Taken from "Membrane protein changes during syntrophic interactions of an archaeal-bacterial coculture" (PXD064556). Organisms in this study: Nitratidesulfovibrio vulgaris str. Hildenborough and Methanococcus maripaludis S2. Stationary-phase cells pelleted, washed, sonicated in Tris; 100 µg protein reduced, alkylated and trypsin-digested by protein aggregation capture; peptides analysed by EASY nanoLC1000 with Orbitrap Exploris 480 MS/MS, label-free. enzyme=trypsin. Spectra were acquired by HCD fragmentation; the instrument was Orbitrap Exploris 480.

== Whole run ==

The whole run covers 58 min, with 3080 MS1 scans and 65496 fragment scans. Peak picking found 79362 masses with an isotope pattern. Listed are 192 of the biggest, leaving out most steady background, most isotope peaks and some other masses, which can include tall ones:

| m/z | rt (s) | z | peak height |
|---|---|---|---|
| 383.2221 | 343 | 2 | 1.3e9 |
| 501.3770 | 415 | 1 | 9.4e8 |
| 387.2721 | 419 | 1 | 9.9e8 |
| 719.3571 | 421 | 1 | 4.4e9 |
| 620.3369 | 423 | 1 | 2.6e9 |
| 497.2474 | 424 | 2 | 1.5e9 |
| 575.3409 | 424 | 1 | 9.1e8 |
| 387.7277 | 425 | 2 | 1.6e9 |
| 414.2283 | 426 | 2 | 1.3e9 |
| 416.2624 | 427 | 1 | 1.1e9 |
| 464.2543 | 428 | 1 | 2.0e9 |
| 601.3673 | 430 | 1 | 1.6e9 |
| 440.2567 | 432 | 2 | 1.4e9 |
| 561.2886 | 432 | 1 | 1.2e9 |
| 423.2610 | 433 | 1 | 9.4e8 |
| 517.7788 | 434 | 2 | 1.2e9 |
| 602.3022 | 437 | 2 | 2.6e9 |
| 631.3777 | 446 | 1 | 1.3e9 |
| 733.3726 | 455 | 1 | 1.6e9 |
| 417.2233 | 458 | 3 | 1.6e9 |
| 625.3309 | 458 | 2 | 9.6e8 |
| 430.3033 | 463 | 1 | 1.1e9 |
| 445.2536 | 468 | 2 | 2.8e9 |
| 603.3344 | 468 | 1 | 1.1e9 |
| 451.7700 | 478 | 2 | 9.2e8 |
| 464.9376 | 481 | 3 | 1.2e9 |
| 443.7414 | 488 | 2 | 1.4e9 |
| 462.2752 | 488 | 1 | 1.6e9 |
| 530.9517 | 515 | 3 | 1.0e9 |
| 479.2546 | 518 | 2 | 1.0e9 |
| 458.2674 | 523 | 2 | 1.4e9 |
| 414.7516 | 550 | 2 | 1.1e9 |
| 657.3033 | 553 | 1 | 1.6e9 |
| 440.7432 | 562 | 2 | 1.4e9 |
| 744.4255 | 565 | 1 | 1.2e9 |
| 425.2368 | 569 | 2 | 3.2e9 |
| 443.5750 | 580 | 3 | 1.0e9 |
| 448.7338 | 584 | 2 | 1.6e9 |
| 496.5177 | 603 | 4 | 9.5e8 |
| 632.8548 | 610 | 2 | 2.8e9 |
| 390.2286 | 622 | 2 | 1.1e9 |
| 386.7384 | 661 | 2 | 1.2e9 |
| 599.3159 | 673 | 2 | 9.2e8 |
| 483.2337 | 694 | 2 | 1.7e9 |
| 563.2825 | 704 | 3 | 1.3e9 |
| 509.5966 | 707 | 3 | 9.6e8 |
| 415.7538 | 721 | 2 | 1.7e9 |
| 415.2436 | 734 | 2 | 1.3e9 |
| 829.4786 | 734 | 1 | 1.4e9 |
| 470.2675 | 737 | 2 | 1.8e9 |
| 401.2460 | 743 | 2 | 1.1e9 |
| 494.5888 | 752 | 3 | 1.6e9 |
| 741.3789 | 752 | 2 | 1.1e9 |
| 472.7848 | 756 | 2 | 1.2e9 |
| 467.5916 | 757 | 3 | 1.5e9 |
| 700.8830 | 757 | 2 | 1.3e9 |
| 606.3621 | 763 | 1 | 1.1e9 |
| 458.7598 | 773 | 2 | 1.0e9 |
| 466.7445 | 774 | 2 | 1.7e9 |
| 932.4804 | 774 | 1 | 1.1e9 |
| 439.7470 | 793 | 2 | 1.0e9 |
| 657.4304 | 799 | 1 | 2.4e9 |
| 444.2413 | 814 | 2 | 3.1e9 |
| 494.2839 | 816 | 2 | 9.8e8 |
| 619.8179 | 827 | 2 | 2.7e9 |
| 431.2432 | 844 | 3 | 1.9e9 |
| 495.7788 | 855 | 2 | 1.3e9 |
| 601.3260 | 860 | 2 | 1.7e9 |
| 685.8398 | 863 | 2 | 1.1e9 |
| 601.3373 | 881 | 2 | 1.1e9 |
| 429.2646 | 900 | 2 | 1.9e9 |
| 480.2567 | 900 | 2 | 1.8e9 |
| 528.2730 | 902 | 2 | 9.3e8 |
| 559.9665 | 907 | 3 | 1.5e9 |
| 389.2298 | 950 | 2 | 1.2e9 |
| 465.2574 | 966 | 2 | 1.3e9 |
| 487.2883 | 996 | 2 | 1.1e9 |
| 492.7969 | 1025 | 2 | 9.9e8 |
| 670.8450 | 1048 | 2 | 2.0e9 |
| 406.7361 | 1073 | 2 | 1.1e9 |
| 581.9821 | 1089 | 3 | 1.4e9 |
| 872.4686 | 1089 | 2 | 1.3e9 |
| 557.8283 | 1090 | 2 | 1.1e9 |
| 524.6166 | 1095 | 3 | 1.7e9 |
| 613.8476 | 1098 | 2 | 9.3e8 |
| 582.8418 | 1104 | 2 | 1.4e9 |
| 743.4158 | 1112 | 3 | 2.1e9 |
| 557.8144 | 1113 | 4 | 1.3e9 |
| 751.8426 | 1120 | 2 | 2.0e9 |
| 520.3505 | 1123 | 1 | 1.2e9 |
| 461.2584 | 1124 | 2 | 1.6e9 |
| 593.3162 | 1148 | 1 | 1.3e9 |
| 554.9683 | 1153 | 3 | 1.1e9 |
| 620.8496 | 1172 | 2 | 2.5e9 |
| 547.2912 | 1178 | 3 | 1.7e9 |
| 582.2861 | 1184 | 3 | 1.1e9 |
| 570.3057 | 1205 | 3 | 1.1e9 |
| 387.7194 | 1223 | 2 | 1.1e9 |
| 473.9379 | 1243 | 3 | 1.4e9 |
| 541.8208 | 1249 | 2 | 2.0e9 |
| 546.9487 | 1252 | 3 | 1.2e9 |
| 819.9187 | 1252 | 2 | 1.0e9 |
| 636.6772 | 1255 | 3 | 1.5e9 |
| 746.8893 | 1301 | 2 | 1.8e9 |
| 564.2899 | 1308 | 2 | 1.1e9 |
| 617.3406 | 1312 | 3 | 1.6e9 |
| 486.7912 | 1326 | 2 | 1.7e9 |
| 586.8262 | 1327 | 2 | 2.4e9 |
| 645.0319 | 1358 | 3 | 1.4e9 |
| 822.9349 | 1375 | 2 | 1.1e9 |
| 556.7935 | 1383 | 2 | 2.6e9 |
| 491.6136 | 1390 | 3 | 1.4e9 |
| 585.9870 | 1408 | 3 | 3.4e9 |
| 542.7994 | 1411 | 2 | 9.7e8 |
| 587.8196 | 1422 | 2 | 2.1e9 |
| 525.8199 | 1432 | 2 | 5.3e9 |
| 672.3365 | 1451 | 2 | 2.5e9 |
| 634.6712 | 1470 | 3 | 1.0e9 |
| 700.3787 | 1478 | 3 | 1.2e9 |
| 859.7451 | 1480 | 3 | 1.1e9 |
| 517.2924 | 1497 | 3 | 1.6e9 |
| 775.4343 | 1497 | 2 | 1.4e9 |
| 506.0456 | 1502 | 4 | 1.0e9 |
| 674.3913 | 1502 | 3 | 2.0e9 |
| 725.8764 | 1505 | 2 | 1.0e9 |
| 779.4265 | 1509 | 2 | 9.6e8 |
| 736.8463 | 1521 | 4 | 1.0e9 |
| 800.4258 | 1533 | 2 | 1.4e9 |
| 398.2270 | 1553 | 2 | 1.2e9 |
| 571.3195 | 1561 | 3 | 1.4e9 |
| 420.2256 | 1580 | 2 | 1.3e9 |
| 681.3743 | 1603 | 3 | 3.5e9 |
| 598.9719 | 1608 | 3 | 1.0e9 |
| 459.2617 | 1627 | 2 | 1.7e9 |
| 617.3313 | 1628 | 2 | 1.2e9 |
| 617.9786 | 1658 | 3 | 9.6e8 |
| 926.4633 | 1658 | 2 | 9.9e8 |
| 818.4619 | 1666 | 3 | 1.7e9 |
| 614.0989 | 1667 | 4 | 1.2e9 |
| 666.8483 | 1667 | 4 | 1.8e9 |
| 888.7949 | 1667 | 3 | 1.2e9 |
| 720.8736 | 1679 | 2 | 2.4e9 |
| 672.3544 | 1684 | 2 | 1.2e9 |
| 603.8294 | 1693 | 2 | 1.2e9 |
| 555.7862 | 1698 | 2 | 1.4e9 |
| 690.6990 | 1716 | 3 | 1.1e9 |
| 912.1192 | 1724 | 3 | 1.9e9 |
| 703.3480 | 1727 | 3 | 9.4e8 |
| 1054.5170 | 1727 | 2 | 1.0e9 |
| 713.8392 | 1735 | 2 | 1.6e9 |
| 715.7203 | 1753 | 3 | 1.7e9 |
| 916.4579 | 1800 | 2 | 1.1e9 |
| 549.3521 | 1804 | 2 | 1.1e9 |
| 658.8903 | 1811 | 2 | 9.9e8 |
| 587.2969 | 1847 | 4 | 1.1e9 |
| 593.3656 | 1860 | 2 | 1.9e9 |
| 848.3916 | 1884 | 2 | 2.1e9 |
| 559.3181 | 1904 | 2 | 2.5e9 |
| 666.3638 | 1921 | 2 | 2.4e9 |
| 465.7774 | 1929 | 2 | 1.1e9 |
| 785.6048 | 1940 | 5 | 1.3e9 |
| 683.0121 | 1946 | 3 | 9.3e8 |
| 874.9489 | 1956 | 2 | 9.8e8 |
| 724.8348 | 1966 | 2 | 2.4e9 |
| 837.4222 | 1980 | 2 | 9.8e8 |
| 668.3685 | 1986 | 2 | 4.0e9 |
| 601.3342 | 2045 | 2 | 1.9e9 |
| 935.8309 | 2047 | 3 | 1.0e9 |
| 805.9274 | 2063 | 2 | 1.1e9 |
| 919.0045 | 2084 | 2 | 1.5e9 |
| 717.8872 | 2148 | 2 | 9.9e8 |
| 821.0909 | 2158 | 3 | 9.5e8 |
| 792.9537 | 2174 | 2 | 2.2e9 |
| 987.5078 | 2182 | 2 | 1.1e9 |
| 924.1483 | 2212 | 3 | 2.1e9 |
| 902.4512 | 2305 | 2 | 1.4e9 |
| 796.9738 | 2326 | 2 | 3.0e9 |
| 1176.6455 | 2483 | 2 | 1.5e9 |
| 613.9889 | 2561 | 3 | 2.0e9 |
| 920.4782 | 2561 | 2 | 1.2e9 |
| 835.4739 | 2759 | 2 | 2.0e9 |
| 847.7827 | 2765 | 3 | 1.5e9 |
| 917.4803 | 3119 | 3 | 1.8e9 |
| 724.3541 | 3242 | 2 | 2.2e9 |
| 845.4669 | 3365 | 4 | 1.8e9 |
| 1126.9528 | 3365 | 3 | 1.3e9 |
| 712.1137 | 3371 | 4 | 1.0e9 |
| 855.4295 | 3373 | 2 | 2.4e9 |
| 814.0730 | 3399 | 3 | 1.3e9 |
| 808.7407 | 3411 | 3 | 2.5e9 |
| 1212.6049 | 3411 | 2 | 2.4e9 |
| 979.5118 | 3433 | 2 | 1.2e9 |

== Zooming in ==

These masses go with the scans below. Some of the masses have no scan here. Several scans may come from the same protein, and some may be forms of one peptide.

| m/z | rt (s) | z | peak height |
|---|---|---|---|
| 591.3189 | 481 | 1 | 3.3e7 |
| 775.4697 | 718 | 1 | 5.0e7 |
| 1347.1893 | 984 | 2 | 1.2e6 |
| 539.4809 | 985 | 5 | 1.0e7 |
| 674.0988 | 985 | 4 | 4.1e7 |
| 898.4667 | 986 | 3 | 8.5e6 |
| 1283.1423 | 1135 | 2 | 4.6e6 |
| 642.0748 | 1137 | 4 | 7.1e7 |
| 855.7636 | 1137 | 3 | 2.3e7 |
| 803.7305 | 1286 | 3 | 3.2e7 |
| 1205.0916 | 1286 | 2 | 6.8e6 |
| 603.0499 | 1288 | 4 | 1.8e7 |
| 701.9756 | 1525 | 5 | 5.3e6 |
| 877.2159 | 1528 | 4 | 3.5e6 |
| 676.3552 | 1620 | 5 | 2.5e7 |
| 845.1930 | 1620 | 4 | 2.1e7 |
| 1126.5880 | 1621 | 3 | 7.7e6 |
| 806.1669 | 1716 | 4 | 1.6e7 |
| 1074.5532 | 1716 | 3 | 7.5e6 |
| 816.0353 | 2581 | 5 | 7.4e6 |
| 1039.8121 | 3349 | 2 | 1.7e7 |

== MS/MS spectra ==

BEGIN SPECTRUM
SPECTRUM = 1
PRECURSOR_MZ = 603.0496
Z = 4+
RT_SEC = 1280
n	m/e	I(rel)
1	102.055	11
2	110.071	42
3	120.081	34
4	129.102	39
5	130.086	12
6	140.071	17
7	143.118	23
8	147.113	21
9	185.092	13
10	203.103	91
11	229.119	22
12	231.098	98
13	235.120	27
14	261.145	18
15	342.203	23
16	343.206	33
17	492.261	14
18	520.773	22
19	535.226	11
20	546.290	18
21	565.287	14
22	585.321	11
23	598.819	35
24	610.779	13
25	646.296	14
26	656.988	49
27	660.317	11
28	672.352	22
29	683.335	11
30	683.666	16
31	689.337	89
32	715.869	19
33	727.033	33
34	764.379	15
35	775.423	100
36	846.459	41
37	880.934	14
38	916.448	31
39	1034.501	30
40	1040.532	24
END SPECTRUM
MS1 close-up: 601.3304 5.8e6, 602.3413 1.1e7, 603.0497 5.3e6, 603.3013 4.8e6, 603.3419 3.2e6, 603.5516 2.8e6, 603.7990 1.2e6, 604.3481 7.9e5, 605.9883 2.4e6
Proposed peptides:
1. TEIPHANDTSFGVGHAPLSTTEK - 99%
Source protein: S-adenosylmethionine synthase (mat, P0CW63)
Assignments: 102.055 imm(E) | 110.071 imm(H) | 120.081 imm(F) | 129.102 y1-H2O | 130.086 y1-NH3 | 147.113 y1 | 203.103 a2 | 231.098 b2 | 235.120 internal PH | 492.261 y9++ | 520.773 y10++ | 535.226 internal PHAND | 565.287 y5 | 598.819 y12++ | 656.988 y19+++ | 672.352 y13++ | 689.337 y20+++ | 715.869 y14++ | 727.033 y21+++ | 775.423 y7 | 846.459 y8 | 880.934 y17++ | 916.448 y18++ | 1040.532 y10

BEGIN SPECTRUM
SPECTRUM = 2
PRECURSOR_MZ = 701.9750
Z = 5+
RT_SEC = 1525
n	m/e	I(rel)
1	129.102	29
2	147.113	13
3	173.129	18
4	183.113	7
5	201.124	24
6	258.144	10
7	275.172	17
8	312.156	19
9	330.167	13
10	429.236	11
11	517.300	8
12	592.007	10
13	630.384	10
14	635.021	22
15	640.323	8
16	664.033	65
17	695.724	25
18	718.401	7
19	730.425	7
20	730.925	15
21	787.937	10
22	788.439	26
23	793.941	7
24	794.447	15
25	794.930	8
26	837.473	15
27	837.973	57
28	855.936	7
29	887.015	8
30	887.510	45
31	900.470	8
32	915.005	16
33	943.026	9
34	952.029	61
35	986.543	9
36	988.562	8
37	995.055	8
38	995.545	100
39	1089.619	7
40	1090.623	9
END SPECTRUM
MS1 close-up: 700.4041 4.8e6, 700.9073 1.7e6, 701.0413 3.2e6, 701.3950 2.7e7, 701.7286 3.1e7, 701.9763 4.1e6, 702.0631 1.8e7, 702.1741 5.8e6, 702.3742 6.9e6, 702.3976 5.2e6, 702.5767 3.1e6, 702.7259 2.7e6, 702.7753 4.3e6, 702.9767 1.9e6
Proposed peptides:
1. KRTEIPHANDTSFGVGHAPLSTTEKIVLETEK - 60%
2. another sequence or form - 40%
Source protein: S-adenosylmethionine synthase (mat, P0CW63), if the peptide is right
Assignments: 129.102 y1-H2O | 147.113 y1 | 258.144 y2-H2O | 640.323 b18+++ | 718.401 y6 | 794.447 y14++ | 855.936 b16++

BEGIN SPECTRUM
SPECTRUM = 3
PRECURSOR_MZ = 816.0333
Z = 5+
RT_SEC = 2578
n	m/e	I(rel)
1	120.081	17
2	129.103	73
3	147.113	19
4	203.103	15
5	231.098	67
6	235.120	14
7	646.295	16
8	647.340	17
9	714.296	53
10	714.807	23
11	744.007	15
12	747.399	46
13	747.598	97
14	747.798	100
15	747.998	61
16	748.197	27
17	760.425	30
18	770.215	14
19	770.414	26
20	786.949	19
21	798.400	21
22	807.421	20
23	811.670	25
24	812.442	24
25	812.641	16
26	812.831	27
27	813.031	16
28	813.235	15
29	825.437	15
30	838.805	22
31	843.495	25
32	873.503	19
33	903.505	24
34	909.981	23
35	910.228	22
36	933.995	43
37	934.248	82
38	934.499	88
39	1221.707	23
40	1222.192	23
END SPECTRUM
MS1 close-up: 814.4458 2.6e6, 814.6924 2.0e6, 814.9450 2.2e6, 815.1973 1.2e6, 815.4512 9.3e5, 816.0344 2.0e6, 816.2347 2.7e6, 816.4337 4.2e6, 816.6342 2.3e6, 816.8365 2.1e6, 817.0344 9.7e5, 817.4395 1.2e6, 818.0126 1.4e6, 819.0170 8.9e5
Proposed peptides:
1. TEIPHANDTSFGVGHAPLSTTEKIVLETEKLLNSDALK - 60%
2. another sequence or form - 40%
Source protein: S-adenosylmethionine synthase (mat, P0CW63), if the peptide is right
Assignments: 120.081 imm(F) | 129.103 y1-H2O | 147.113 y1 | 203.103 a2 | 231.098 b2 | 647.340 y6 | 747.399 y35^5 | 747.598 y35^5 13C | 747.798 y35^5 13C2 | 747.998 y35^5 13C3 | 760.425 y7 | 786.949 y14++ | 812.442 precursor-H2O^5 | 812.641 precursor-NH3^5 | 843.495 y15++ | 873.503 y8 | 1221.707 y22++

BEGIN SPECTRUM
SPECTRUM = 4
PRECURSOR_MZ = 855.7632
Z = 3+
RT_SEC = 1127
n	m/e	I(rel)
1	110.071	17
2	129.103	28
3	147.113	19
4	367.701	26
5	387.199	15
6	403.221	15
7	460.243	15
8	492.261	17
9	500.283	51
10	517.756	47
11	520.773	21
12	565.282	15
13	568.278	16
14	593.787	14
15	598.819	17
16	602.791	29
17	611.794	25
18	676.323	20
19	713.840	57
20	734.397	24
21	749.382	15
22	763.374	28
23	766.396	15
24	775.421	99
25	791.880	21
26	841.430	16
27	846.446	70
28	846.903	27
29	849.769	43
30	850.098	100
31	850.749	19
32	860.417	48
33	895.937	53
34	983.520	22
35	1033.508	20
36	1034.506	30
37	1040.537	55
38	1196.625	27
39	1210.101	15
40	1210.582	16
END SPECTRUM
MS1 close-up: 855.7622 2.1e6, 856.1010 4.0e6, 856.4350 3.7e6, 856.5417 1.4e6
Relative to scan 1, this peptide measures about 156.10 Da heavier. The peaks in common include that scan's y1, y5, y7, y9++, y10, y10++ and y12++. Shifted by that mass: that scan's b2 to 387.199 (b3 here).
Proposed peptides:
1. RTEIPHANDTSFGVGHAPLSTTEK - 99%
Source protein: S-adenosylmethionine synthase (mat, P0CW63)
Assignments: 110.071 imm(H) | 129.103 y1-H2O | 147.113 y1 | 367.701 b6++ | 387.199 b3 | 403.221 b7++ | 460.243 b8++ | 492.261 y9++ | 500.283 b4 | 517.756 b9++ | 520.773 y10++ | 565.282 y5 | 568.278 b10++ | 598.819 y12++ | 602.791 b11-H2O++ | 611.794 b11++ | 676.323 b12-H2O++ | 713.840 b13++ | 734.397 b6 | 763.374 b14++ | 766.396 y15++ | 775.421 y7 | 791.880 b15++ | 849.769 precursor-H2O+++ | 850.098 precursor-NH3+++ | 860.417 b16++ | 895.937 b17++ | 983.520 y9 | 1033.508 y20++ | 1034.506 b9 | 1040.537 y10 | 1196.625 y12 | 1210.101 b23++

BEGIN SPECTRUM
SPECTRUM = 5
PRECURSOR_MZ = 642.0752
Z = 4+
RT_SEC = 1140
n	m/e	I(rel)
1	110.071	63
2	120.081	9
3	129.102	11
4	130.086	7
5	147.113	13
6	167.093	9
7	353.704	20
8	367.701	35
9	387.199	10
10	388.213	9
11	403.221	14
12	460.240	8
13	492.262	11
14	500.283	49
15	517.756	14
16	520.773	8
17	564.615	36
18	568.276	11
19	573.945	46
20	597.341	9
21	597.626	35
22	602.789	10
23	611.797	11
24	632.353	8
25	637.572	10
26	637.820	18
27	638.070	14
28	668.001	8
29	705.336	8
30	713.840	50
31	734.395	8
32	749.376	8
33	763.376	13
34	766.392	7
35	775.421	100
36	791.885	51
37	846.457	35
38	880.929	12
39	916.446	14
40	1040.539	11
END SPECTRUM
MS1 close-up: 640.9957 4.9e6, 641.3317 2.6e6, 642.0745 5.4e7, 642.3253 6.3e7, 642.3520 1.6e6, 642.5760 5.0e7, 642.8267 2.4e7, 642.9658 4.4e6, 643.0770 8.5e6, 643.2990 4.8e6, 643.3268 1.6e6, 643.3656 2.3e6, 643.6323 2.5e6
The same neutral mass as scan 4, at another charge and at about the same time. The peaks in common include scan 4's b14++, b15++, y1, y7, y9++, y10, y10++ and y15++.
Proposed peptides:
1. RTEIPHANDTSFGVGHAPLSTTEK - 99%
Source protein: S-adenosylmethionine synthase (mat, P0CW63)
Assignments: 110.071 imm(H) | 120.081 imm(F) | 129.102 y1-H2O | 130.086 y1-NH3 | 147.113 y1 | 367.701 b6++ | 387.199 b3 | 388.213 y7++ | 403.221 b7++ | 460.240 b8++ | 492.262 y9++ | 500.283 b4 | 517.756 b9++ | 520.773 y10++ | 568.276 b10++ | 573.945 b16+++ | 597.341 b5 | 597.626 b17+++ | 602.789 b11-H2O++ | 611.797 b11++ | 637.572 precursor-H2O++++ | 637.820 precursor-NH3++++ | 638.070 precursor-NH3++++ 13C | 713.840 b13++ | 734.395 b6 | 763.376 b14++ | 766.392 y15++ | 775.421 y7 | 791.885 b15++ | 846.457 y8 | 880.929 y17++ | 916.446 y18++ | 1040.539 y10

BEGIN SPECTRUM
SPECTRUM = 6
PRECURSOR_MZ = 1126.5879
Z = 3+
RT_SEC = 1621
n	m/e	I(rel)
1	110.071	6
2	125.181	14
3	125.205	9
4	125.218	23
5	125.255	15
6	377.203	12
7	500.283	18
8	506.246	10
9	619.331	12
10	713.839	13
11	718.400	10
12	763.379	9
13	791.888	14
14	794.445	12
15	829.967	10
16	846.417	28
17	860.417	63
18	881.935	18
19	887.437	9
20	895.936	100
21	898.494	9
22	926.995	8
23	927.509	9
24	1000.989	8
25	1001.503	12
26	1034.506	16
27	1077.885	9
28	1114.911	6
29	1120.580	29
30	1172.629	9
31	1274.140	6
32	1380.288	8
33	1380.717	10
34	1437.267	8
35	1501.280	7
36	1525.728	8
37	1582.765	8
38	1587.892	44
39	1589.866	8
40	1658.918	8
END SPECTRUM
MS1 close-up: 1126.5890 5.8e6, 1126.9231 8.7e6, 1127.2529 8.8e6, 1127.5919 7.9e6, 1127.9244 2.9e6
Against scan 5, the neutral mass is about 812.47 Da heavier. The peaks in common include that scan's b4, b13++, b14++ and b15++. Moved by the same mass, divided by the ion's charge: that scan's y7 to 1587.892 (y14 here), y7++ to 794.445 (y14++ here), y8 to 1658.918 (y15 here), y9++ to 898.494 (y16++ here), y10++ to 926.995 (y17++ here).
Proposed peptides:
1. RTEIPHANDTSFGVGHAPLSTTEKIVLETEK - 90%
Source protein: S-adenosylmethionine synthase (mat, P0CW63)
Assignments: 110.071 imm(H) | 377.203 y3 | 500.283 b4 | 506.246 y4 | 619.331 y5 | 713.839 b13++ | 718.400 y6 | 763.379 b14++ | 791.888 b15++ | 794.445 y14++ | 829.967 y15++ | 860.417 b16++ | 895.936 b17++ | 898.494 y16++ | 926.995 y17++ | 1000.989 b19++ | 1034.506 b9 | 1120.580 precursor-H2O+++ | 1172.629 y22++ | 1274.140 b24++ | 1501.280 b28++ | 1525.728 b14 | 1582.765 b15 | 1587.892 y14 | 1658.918 y15

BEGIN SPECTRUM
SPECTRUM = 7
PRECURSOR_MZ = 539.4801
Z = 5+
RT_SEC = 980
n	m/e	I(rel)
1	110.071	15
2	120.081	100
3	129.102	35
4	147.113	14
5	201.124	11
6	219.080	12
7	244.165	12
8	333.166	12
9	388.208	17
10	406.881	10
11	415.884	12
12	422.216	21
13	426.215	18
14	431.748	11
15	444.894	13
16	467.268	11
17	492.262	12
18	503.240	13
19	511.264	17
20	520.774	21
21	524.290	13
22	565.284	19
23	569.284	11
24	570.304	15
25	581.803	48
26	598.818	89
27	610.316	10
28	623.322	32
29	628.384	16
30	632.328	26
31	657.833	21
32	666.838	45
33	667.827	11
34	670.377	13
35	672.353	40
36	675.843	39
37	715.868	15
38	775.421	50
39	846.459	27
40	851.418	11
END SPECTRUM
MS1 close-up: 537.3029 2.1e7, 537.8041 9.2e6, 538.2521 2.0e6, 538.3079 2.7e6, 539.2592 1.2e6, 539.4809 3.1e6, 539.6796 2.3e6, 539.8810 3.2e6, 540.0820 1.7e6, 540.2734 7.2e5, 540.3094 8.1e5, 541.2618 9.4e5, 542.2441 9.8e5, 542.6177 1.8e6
Relative to scan 5, the neutral mass is about 128.09 Da heavier. Recurring here: that scan's y1, y7, y8, y9++ and y10++. Shifted by that mass, divided by the ion's charge: that scan's b4 to 628.384 (b5 here), b6++ to 431.748 (b7++ here), b7++ to 467.268 (b8++ here), b8++ to 524.290 (b9++ here), b9++ to 581.803 (b10++ here).
Proposed peptides:
1. KRTEIPHANDTSFGVGHAPLSTTEK - 99%
Source protein: S-adenosylmethionine synthase (mat, P0CW63)
Assignments: 110.071 imm(H) | 120.081 imm(F) | 129.102 y1-H2O | 147.113 y1 | 201.124 internal LS | 431.748 b7++ | 467.268 b8++ | 492.262 y9++ | 511.264 y15+++ | 520.774 y10++ | 524.290 b9++ | 565.284 y5 | 570.304 y11++ | 581.803 b10++ | 598.818 y12++ | 623.322 b11-H2O++ | 628.384 b5 | 632.328 b11++ | 666.838 b12-H2O++ | 672.353 y13++ | 675.843 b12++ | 715.868 y14++ | 775.421 y7 | 846.459 y8

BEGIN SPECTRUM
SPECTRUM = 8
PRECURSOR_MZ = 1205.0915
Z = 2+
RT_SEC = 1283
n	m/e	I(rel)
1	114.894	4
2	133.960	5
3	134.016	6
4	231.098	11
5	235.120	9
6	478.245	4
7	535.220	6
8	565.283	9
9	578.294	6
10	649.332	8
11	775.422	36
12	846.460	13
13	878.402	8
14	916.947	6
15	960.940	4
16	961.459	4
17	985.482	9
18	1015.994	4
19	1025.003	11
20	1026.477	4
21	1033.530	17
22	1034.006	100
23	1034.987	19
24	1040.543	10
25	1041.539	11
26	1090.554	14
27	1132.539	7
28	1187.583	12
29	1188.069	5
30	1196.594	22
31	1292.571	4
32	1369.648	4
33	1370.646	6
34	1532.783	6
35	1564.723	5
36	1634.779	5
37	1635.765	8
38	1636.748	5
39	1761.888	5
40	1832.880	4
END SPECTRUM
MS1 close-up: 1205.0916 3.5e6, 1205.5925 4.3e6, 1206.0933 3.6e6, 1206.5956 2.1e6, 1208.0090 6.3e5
Same neutral mass as scan 1, in a different charge state and at about the same time. Shared peaks include that scan's b2, y5, y7, y8 and y10.
Proposed peptides:
1. TEIPHANDTSFGVGHAPLSTTEK - 90%
Source protein: S-adenosylmethionine synthase (mat, P0CW63)
Assignments: 231.098 b2 | 565.283 y5 | 578.294 b5 | 649.332 b6 | 775.422 y7 | 846.460 y8 | 878.402 b8 | 1040.543 y10 | 1041.539 y10 13C | 1369.648 b13 | 1370.646 b13 13C

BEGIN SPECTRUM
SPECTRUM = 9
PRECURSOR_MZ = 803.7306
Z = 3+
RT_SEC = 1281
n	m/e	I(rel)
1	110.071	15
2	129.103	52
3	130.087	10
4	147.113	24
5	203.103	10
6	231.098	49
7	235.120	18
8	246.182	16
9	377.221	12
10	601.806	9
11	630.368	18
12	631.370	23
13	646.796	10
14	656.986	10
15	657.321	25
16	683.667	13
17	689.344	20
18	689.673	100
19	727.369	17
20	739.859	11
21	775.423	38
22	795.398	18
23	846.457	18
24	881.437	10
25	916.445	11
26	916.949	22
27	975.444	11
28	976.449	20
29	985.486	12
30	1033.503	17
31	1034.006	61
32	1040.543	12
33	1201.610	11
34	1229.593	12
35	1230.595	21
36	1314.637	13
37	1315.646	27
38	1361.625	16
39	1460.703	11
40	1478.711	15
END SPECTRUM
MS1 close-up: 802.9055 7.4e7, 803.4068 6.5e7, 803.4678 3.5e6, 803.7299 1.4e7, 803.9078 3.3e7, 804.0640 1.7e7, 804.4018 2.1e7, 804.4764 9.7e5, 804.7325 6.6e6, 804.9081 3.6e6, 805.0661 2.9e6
Same neutral mass as scan 1, at another charge and at about the same time. The peaks in common include that scan's b2, y1, y7, y8, y10 and y18++.
Proposed peptides:
1. TEIPHANDTSFGVGHAPLSTTEK - 90%
Source protein: S-adenosylmethionine synthase (mat, P0CW63)
Assignments: 110.071 imm(H) | 129.103 y1-H2O | 130.087 y1-NH3 | 147.113 y1 | 203.103 a2 | 231.098 b2 | 775.423 y7 | 846.457 y8 | 916.445 y18++ | 916.949 y18++ 13C | 1033.503 y20++ | 1040.543 y10

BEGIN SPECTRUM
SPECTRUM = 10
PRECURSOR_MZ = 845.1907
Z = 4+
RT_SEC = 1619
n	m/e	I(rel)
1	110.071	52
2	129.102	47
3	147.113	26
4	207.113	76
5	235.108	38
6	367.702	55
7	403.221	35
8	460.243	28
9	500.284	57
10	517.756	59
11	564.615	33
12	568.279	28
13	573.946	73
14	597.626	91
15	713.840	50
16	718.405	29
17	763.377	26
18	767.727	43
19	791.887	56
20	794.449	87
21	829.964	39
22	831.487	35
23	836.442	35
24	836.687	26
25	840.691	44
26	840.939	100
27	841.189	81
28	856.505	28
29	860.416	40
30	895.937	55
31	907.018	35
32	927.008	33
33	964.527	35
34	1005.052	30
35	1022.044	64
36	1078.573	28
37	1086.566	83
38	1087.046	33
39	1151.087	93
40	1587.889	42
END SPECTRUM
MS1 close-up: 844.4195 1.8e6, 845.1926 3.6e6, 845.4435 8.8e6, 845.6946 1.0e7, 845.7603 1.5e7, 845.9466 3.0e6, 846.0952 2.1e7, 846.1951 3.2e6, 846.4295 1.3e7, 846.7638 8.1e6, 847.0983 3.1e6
Same neutral mass as scan 6, at another charge and at about the same time. The peaks in common include scan 6's b15++, b16++, b17++, y6, y14, y14++, y15++ and y17++.
Proposed peptides:
1. RTEIPHANDTSFGVGHAPLSTTEKIVLETEK - 99%
Source protein: S-adenosylmethionine synthase (mat, P0CW63)
Assignments: 110.071 imm(H) | 129.102 y1-H2O | 147.113 y1 | 207.113 internal SF-CO | 235.108 internal SF | 367.702 b6++ | 403.221 b7++ | 460.243 b8++ | 500.284 b4 | 517.756 b9++ | 568.279 b10++ | 573.946 b16+++ | 597.626 b17+++ | 713.840 b13++ | 718.405 y6 | 763.377 b14++ | 791.887 b15++ | 794.449 y14++ | 829.964 y15++ | 831.487 y7 | 840.691 precursor-H2O++++ | 840.939 precursor-NH3++++ | 841.189 precursor-NH3++++ 13C | 860.416 b16++ | 895.937 b17++ | 927.008 y17++ | 1005.052 y19++ | 1587.889 y14

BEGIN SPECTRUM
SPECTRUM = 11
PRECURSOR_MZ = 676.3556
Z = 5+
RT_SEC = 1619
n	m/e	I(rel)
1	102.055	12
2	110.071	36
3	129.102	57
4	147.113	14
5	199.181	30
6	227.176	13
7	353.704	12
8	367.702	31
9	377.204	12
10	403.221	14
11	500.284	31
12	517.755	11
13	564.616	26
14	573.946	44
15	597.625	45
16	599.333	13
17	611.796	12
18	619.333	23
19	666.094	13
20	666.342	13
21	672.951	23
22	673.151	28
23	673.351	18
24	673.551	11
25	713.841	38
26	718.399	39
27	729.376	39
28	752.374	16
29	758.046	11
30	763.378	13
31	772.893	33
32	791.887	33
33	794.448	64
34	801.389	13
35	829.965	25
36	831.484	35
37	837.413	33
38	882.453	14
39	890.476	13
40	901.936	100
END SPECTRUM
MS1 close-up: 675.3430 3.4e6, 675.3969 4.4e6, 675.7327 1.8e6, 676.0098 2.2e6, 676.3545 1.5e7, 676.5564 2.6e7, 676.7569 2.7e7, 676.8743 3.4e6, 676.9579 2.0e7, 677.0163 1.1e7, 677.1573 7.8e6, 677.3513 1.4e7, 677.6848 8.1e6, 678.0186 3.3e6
Same neutral mass as scan 6, at another charge and at about the same time. The peaks in common include scan 6's b13++, b14++, b15++, y3, y5, y6, y14++ and y15++.
Proposed peptides:
1. RTEIPHANDTSFGVGHAPLSTTEKIVLETEK - 99%
Source protein: S-adenosylmethionine synthase (mat, P0CW63)
Assignments: 102.055 imm(E) | 110.071 imm(H) | 129.102 y1-H2O | 147.113 y1 | 367.702 b6++ | 377.204 y3 | 403.221 b7++ | 500.284 b4 | 517.755 b9++ | 573.946 b16+++ | 597.625 b17+++ | 599.333 y16+++ | 611.796 b11++ | 619.333 y5 | 672.951 precursor-NH3^5 | 673.151 precursor-NH3^5 13C | 673.351 precursor-NH3^5 13C2 | 673.551 precursor-NH3^5 13C3 | 713.841 b13++ | 718.399 y6 | 763.378 b14++ | 791.887 b15++ | 794.448 y14++ | 829.965 y15++ | 831.484 y7

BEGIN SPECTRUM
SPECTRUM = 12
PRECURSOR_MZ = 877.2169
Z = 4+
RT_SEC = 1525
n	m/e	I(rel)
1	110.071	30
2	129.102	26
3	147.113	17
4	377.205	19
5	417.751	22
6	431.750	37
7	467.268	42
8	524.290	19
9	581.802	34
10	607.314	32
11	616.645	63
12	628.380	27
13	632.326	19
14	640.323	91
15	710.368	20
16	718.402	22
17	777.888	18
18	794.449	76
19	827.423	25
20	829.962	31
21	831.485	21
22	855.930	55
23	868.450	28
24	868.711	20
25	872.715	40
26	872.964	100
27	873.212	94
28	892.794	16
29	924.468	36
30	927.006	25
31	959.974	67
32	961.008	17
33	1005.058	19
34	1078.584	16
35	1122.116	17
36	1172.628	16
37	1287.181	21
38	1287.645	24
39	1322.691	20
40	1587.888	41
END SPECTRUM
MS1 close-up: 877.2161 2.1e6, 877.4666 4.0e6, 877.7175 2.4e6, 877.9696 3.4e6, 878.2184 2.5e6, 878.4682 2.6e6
Compared with scan 6, this peptide measures about 128.10 Da heavier. Shared peaks include scan 6's y3, y6, y14, y14++, y15++, y17++ and y22++. Moved by the same mass, divided by the ion's charge: that scan's b4 to 628.380 (b5 here), b13++ to 777.888 (b14++ here), b14++ to 827.423 (b15++ here), b15++ to 855.930 (b16++ here), b16++ to 924.468 (b17++ here).
Proposed peptides:
1. KRTEIPHANDTSFGVGHAPLSTTEKIVLETEK - 99%
Source protein: S-adenosylmethionine synthase (mat, P0CW63)
Assignments: 110.071 imm(H) | 129.102 y1-H2O | 147.113 y1 | 377.205 y3 | 431.750 b7++ | 467.268 b8++ | 524.290 b9++ | 581.802 b10++ | 616.645 b17+++ | 628.380 b5 | 632.326 b11++ | 640.323 b18+++ | 710.368 b20+++ | 718.402 y6 | 777.888 b14++ | 794.449 y14++ | 827.423 b15++ | 829.962 y15++ | 831.485 y7 | 855.930 b16++ | 872.715 precursor-H2O++++ | 872.964 precursor-NH3++++ | 873.212 precursor-NH3++++ 13C | 924.468 b17++ | 927.006 y17++ | 959.974 b18++ | 1005.058 y19++ | 1078.584 y20++ | 1122.116 y21++ | 1172.628 y22++ | 1322.691 y25++ | 1587.888 y14

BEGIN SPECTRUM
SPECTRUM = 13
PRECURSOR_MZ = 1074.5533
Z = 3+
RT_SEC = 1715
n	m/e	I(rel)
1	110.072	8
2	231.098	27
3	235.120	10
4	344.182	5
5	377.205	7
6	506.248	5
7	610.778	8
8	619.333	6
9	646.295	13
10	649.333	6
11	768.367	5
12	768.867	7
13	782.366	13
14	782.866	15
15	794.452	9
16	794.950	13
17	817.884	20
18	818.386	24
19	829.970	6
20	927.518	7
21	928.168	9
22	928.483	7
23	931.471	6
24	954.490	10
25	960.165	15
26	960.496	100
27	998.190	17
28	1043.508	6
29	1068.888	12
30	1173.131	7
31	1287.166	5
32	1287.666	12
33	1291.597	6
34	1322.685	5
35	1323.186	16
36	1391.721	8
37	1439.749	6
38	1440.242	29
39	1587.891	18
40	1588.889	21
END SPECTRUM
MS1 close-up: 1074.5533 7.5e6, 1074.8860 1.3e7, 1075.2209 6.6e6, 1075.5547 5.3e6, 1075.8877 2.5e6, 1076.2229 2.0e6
Against scan 10, this peptide measures about 156.10 Da lighter. The peaks in common include scan 10's y14, y14++ and y15++. Moved by the same mass, divided by the ion's charge: scan 10's b4 to 344.182 (b3 here), b16++ to 782.366 (b15++ here), b17++ to 817.884 (b16++ here).
Proposed peptides:
1. TEIPHANDTSFGVGHAPLSTTEKIVLETEK - 90%
Source protein: S-adenosylmethionine synthase (mat, P0CW63)
Assignments: 110.072 imm(H) | 231.098 b2 | 344.182 b3 | 377.205 y3 | 506.248 y4 | 619.333 y5 | 649.333 b6 | 782.366 b15++ | 782.866 b15++ 13C | 794.452 y14++ | 794.950 y14++ 13C | 817.884 b16++ | 818.386 b16++ 13C | 829.970 y15++ | 960.165 y27+++ | 1068.888 precursor-NH3+++ | 1287.166 y24++ | 1287.666 y24++ 13C | 1322.685 y25++ | 1439.749 y27++ | 1587.891 y14 | 1588.889 y14 13C

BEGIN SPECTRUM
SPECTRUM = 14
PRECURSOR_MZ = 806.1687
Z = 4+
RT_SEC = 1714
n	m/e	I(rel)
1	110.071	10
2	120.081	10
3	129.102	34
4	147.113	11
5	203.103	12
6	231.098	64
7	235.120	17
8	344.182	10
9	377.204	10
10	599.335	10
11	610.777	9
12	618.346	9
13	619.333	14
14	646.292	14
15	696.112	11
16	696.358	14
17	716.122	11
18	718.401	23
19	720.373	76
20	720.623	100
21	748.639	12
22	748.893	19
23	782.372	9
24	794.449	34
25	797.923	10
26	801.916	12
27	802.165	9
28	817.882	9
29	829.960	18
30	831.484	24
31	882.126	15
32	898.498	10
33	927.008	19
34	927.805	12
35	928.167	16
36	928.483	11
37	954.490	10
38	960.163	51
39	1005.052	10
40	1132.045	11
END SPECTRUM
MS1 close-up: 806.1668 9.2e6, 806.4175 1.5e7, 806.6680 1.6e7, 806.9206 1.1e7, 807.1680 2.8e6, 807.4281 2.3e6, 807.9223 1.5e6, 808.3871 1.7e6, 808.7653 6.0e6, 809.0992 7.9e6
The same neutral mass as scan 13, at another charge and at about the same time. Recurring here: scan 13's b3, b15++, b16++, y3, y5, y14++, y15++ and y27+++.
Proposed peptides:
1. TEIPHANDTSFGVGHAPLSTTEKIVLETEK - 99%
Source protein: S-adenosylmethionine synthase (mat, P0CW63)
Assignments: 110.071 imm(H) | 120.081 imm(F) | 129.102 y1-H2O | 147.113 y1 | 203.103 a2 | 231.098 b2 | 235.120 internal PH | 344.182 b3 | 377.204 y3 | 599.335 y16+++ | 618.346 y17+++ | 619.333 y5 | 718.401 y6 | 720.373 y27++++ | 720.623 y27++++ 13C | 748.639 y28++++ | 748.893 y28++++ 13C | 782.372 b15++ | 794.449 y14++ | 801.916 precursor-NH3++++ | 802.165 precursor-NH3++++ 13C | 817.882 b16++ | 829.960 y15++ | 831.484 y7 | 882.126 y25+++ | 898.498 y16++ | 927.008 y17++ | 927.805 y26+++ | 960.163 y27+++ | 1005.052 y19++ | 1132.045 b22++

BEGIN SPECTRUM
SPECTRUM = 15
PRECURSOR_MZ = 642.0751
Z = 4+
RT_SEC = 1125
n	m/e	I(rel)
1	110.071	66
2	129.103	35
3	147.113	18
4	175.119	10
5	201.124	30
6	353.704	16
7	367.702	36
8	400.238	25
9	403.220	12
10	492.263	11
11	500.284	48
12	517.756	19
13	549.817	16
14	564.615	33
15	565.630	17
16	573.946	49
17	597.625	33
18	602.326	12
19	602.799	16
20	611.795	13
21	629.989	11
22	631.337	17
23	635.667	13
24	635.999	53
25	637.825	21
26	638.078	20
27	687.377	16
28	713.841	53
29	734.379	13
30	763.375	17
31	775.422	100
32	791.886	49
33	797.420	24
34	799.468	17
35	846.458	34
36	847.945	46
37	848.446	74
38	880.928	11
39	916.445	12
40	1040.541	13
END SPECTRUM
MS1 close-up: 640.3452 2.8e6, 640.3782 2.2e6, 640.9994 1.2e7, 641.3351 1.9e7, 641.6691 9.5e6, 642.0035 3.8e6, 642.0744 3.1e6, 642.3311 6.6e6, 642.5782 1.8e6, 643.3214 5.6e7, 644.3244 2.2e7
Same precursor as scan 5 and at about the same time. Shared peaks include scan 5's b17+++, y1, y7, y8, y9++, y10, y17++ and y18++.
Proposed peptides:
1. RTEIPHANDTSFGVGHAPLSTTEK - 90%
Source protein: S-adenosylmethionine synthase (mat, P0CW63)
Assignments: 110.071 imm(H) | 129.103 y1-H2O | 147.113 y1 | 201.124 internal LS | 367.702 b6++ | 403.220 b7++ | 492.263 y9++ | 500.284 b4 | 517.756 b9++ | 573.946 b16+++ | 597.625 b17+++ | 611.795 b11++ | 713.841 b13++ | 763.375 b14++ | 775.422 y7 | 791.886 b15++ | 846.458 y8 | 880.928 y17++ | 916.445 y18++ | 1040.541 y10

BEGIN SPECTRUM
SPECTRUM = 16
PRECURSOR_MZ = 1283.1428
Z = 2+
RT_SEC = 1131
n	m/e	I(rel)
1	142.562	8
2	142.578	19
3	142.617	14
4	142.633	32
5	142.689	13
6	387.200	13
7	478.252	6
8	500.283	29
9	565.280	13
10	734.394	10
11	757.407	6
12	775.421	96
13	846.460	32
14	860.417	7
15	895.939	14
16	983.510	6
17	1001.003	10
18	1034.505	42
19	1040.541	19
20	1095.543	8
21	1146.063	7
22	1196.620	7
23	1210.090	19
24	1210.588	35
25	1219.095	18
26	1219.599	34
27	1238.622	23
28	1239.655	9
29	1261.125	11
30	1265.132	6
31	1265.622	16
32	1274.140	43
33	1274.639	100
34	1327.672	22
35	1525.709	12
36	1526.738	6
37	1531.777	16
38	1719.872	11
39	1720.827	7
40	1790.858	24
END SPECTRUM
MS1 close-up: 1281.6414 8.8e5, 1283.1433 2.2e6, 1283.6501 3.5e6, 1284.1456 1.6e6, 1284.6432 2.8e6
The same neutral mass as scan 15, in a different charge state and at about the same time. Shared peaks include scan 15's b4, y7, y8 and y10.
Proposed peptides:
1. RTEIPHANDTSFGVGHAPLSTTEK - 99%
Source protein: S-adenosylmethionine synthase (mat, P0CW63)
Assignments: 387.200 b3 | 478.252 y4 | 500.283 b4 | 565.280 y5 | 734.394 b6 | 757.407 y7-H2O | 775.421 y7 | 846.460 y8 | 860.417 b16++ | 895.939 b17++ | 983.510 y9 | 1001.003 b19++ | 1034.505 b9 | 1040.541 y10 | 1146.063 y22-NH3++ | 1196.620 y12 | 1210.090 b23++ | 1210.588 b23++ 13C | 1274.140 precursor-H2O++ | 1274.639 precursor-NH3++ | 1531.777 y15 | 1790.858 b17

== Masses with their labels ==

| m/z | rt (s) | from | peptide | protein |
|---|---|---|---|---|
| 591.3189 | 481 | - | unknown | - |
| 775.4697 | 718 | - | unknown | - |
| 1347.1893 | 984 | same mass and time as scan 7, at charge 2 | KRTEIPHANDTSFGVGHAPLSTTEK | mat |
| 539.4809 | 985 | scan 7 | KRTEIPHANDTSFGVGHAPLSTTEK | mat |
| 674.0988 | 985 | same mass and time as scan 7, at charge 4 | KRTEIPHANDTSFGVGHAPLSTTEK | mat |
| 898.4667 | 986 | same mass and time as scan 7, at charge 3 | KRTEIPHANDTSFGVGHAPLSTTEK | mat |
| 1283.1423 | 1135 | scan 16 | RTEIPHANDTSFGVGHAPLSTTEK | mat |
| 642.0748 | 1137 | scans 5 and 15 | RTEIPHANDTSFGVGHAPLSTTEK | mat |
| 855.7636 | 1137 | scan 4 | RTEIPHANDTSFGVGHAPLSTTEK | mat |
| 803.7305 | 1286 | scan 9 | TEIPHANDTSFGVGHAPLSTTEK | mat |
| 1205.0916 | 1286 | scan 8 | TEIPHANDTSFGVGHAPLSTTEK | mat |
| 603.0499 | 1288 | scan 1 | TEIPHANDTSFGVGHAPLSTTEK | mat |
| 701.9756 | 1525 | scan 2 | KRTEIPHANDTSFGVGHAPLSTTEKIVLETEK (uncertain) | mat, if the peptide is right |
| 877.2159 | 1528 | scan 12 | KRTEIPHANDTSFGVGHAPLSTTEKIVLETEK | mat |
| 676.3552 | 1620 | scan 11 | RTEIPHANDTSFGVGHAPLSTTEKIVLETEK | mat |
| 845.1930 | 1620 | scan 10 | RTEIPHANDTSFGVGHAPLSTTEKIVLETEK | mat |
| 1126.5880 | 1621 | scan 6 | RTEIPHANDTSFGVGHAPLSTTEKIVLETEK | mat |
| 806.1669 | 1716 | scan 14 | TEIPHANDTSFGVGHAPLSTTEKIVLETEK | mat |
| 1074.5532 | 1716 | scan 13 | TEIPHANDTSFGVGHAPLSTTEKIVLETEK | mat |
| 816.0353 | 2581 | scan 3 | TEIPHANDTSFGVGHAPLSTTEKIVLETEKLLNSDALK (uncertain) | mat, if the peptide is right |
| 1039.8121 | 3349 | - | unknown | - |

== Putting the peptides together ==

- Scans 1, 4, 5, 6, 7, 8, 9, 10, 11, 12, 13, 14, 15 and 16: 6 peptides of S-adenosylmethionine synthase (mat, P0CW63). These scans cover residues 154-185 of its 405 residues. Scans 2 and 3 may belong here too.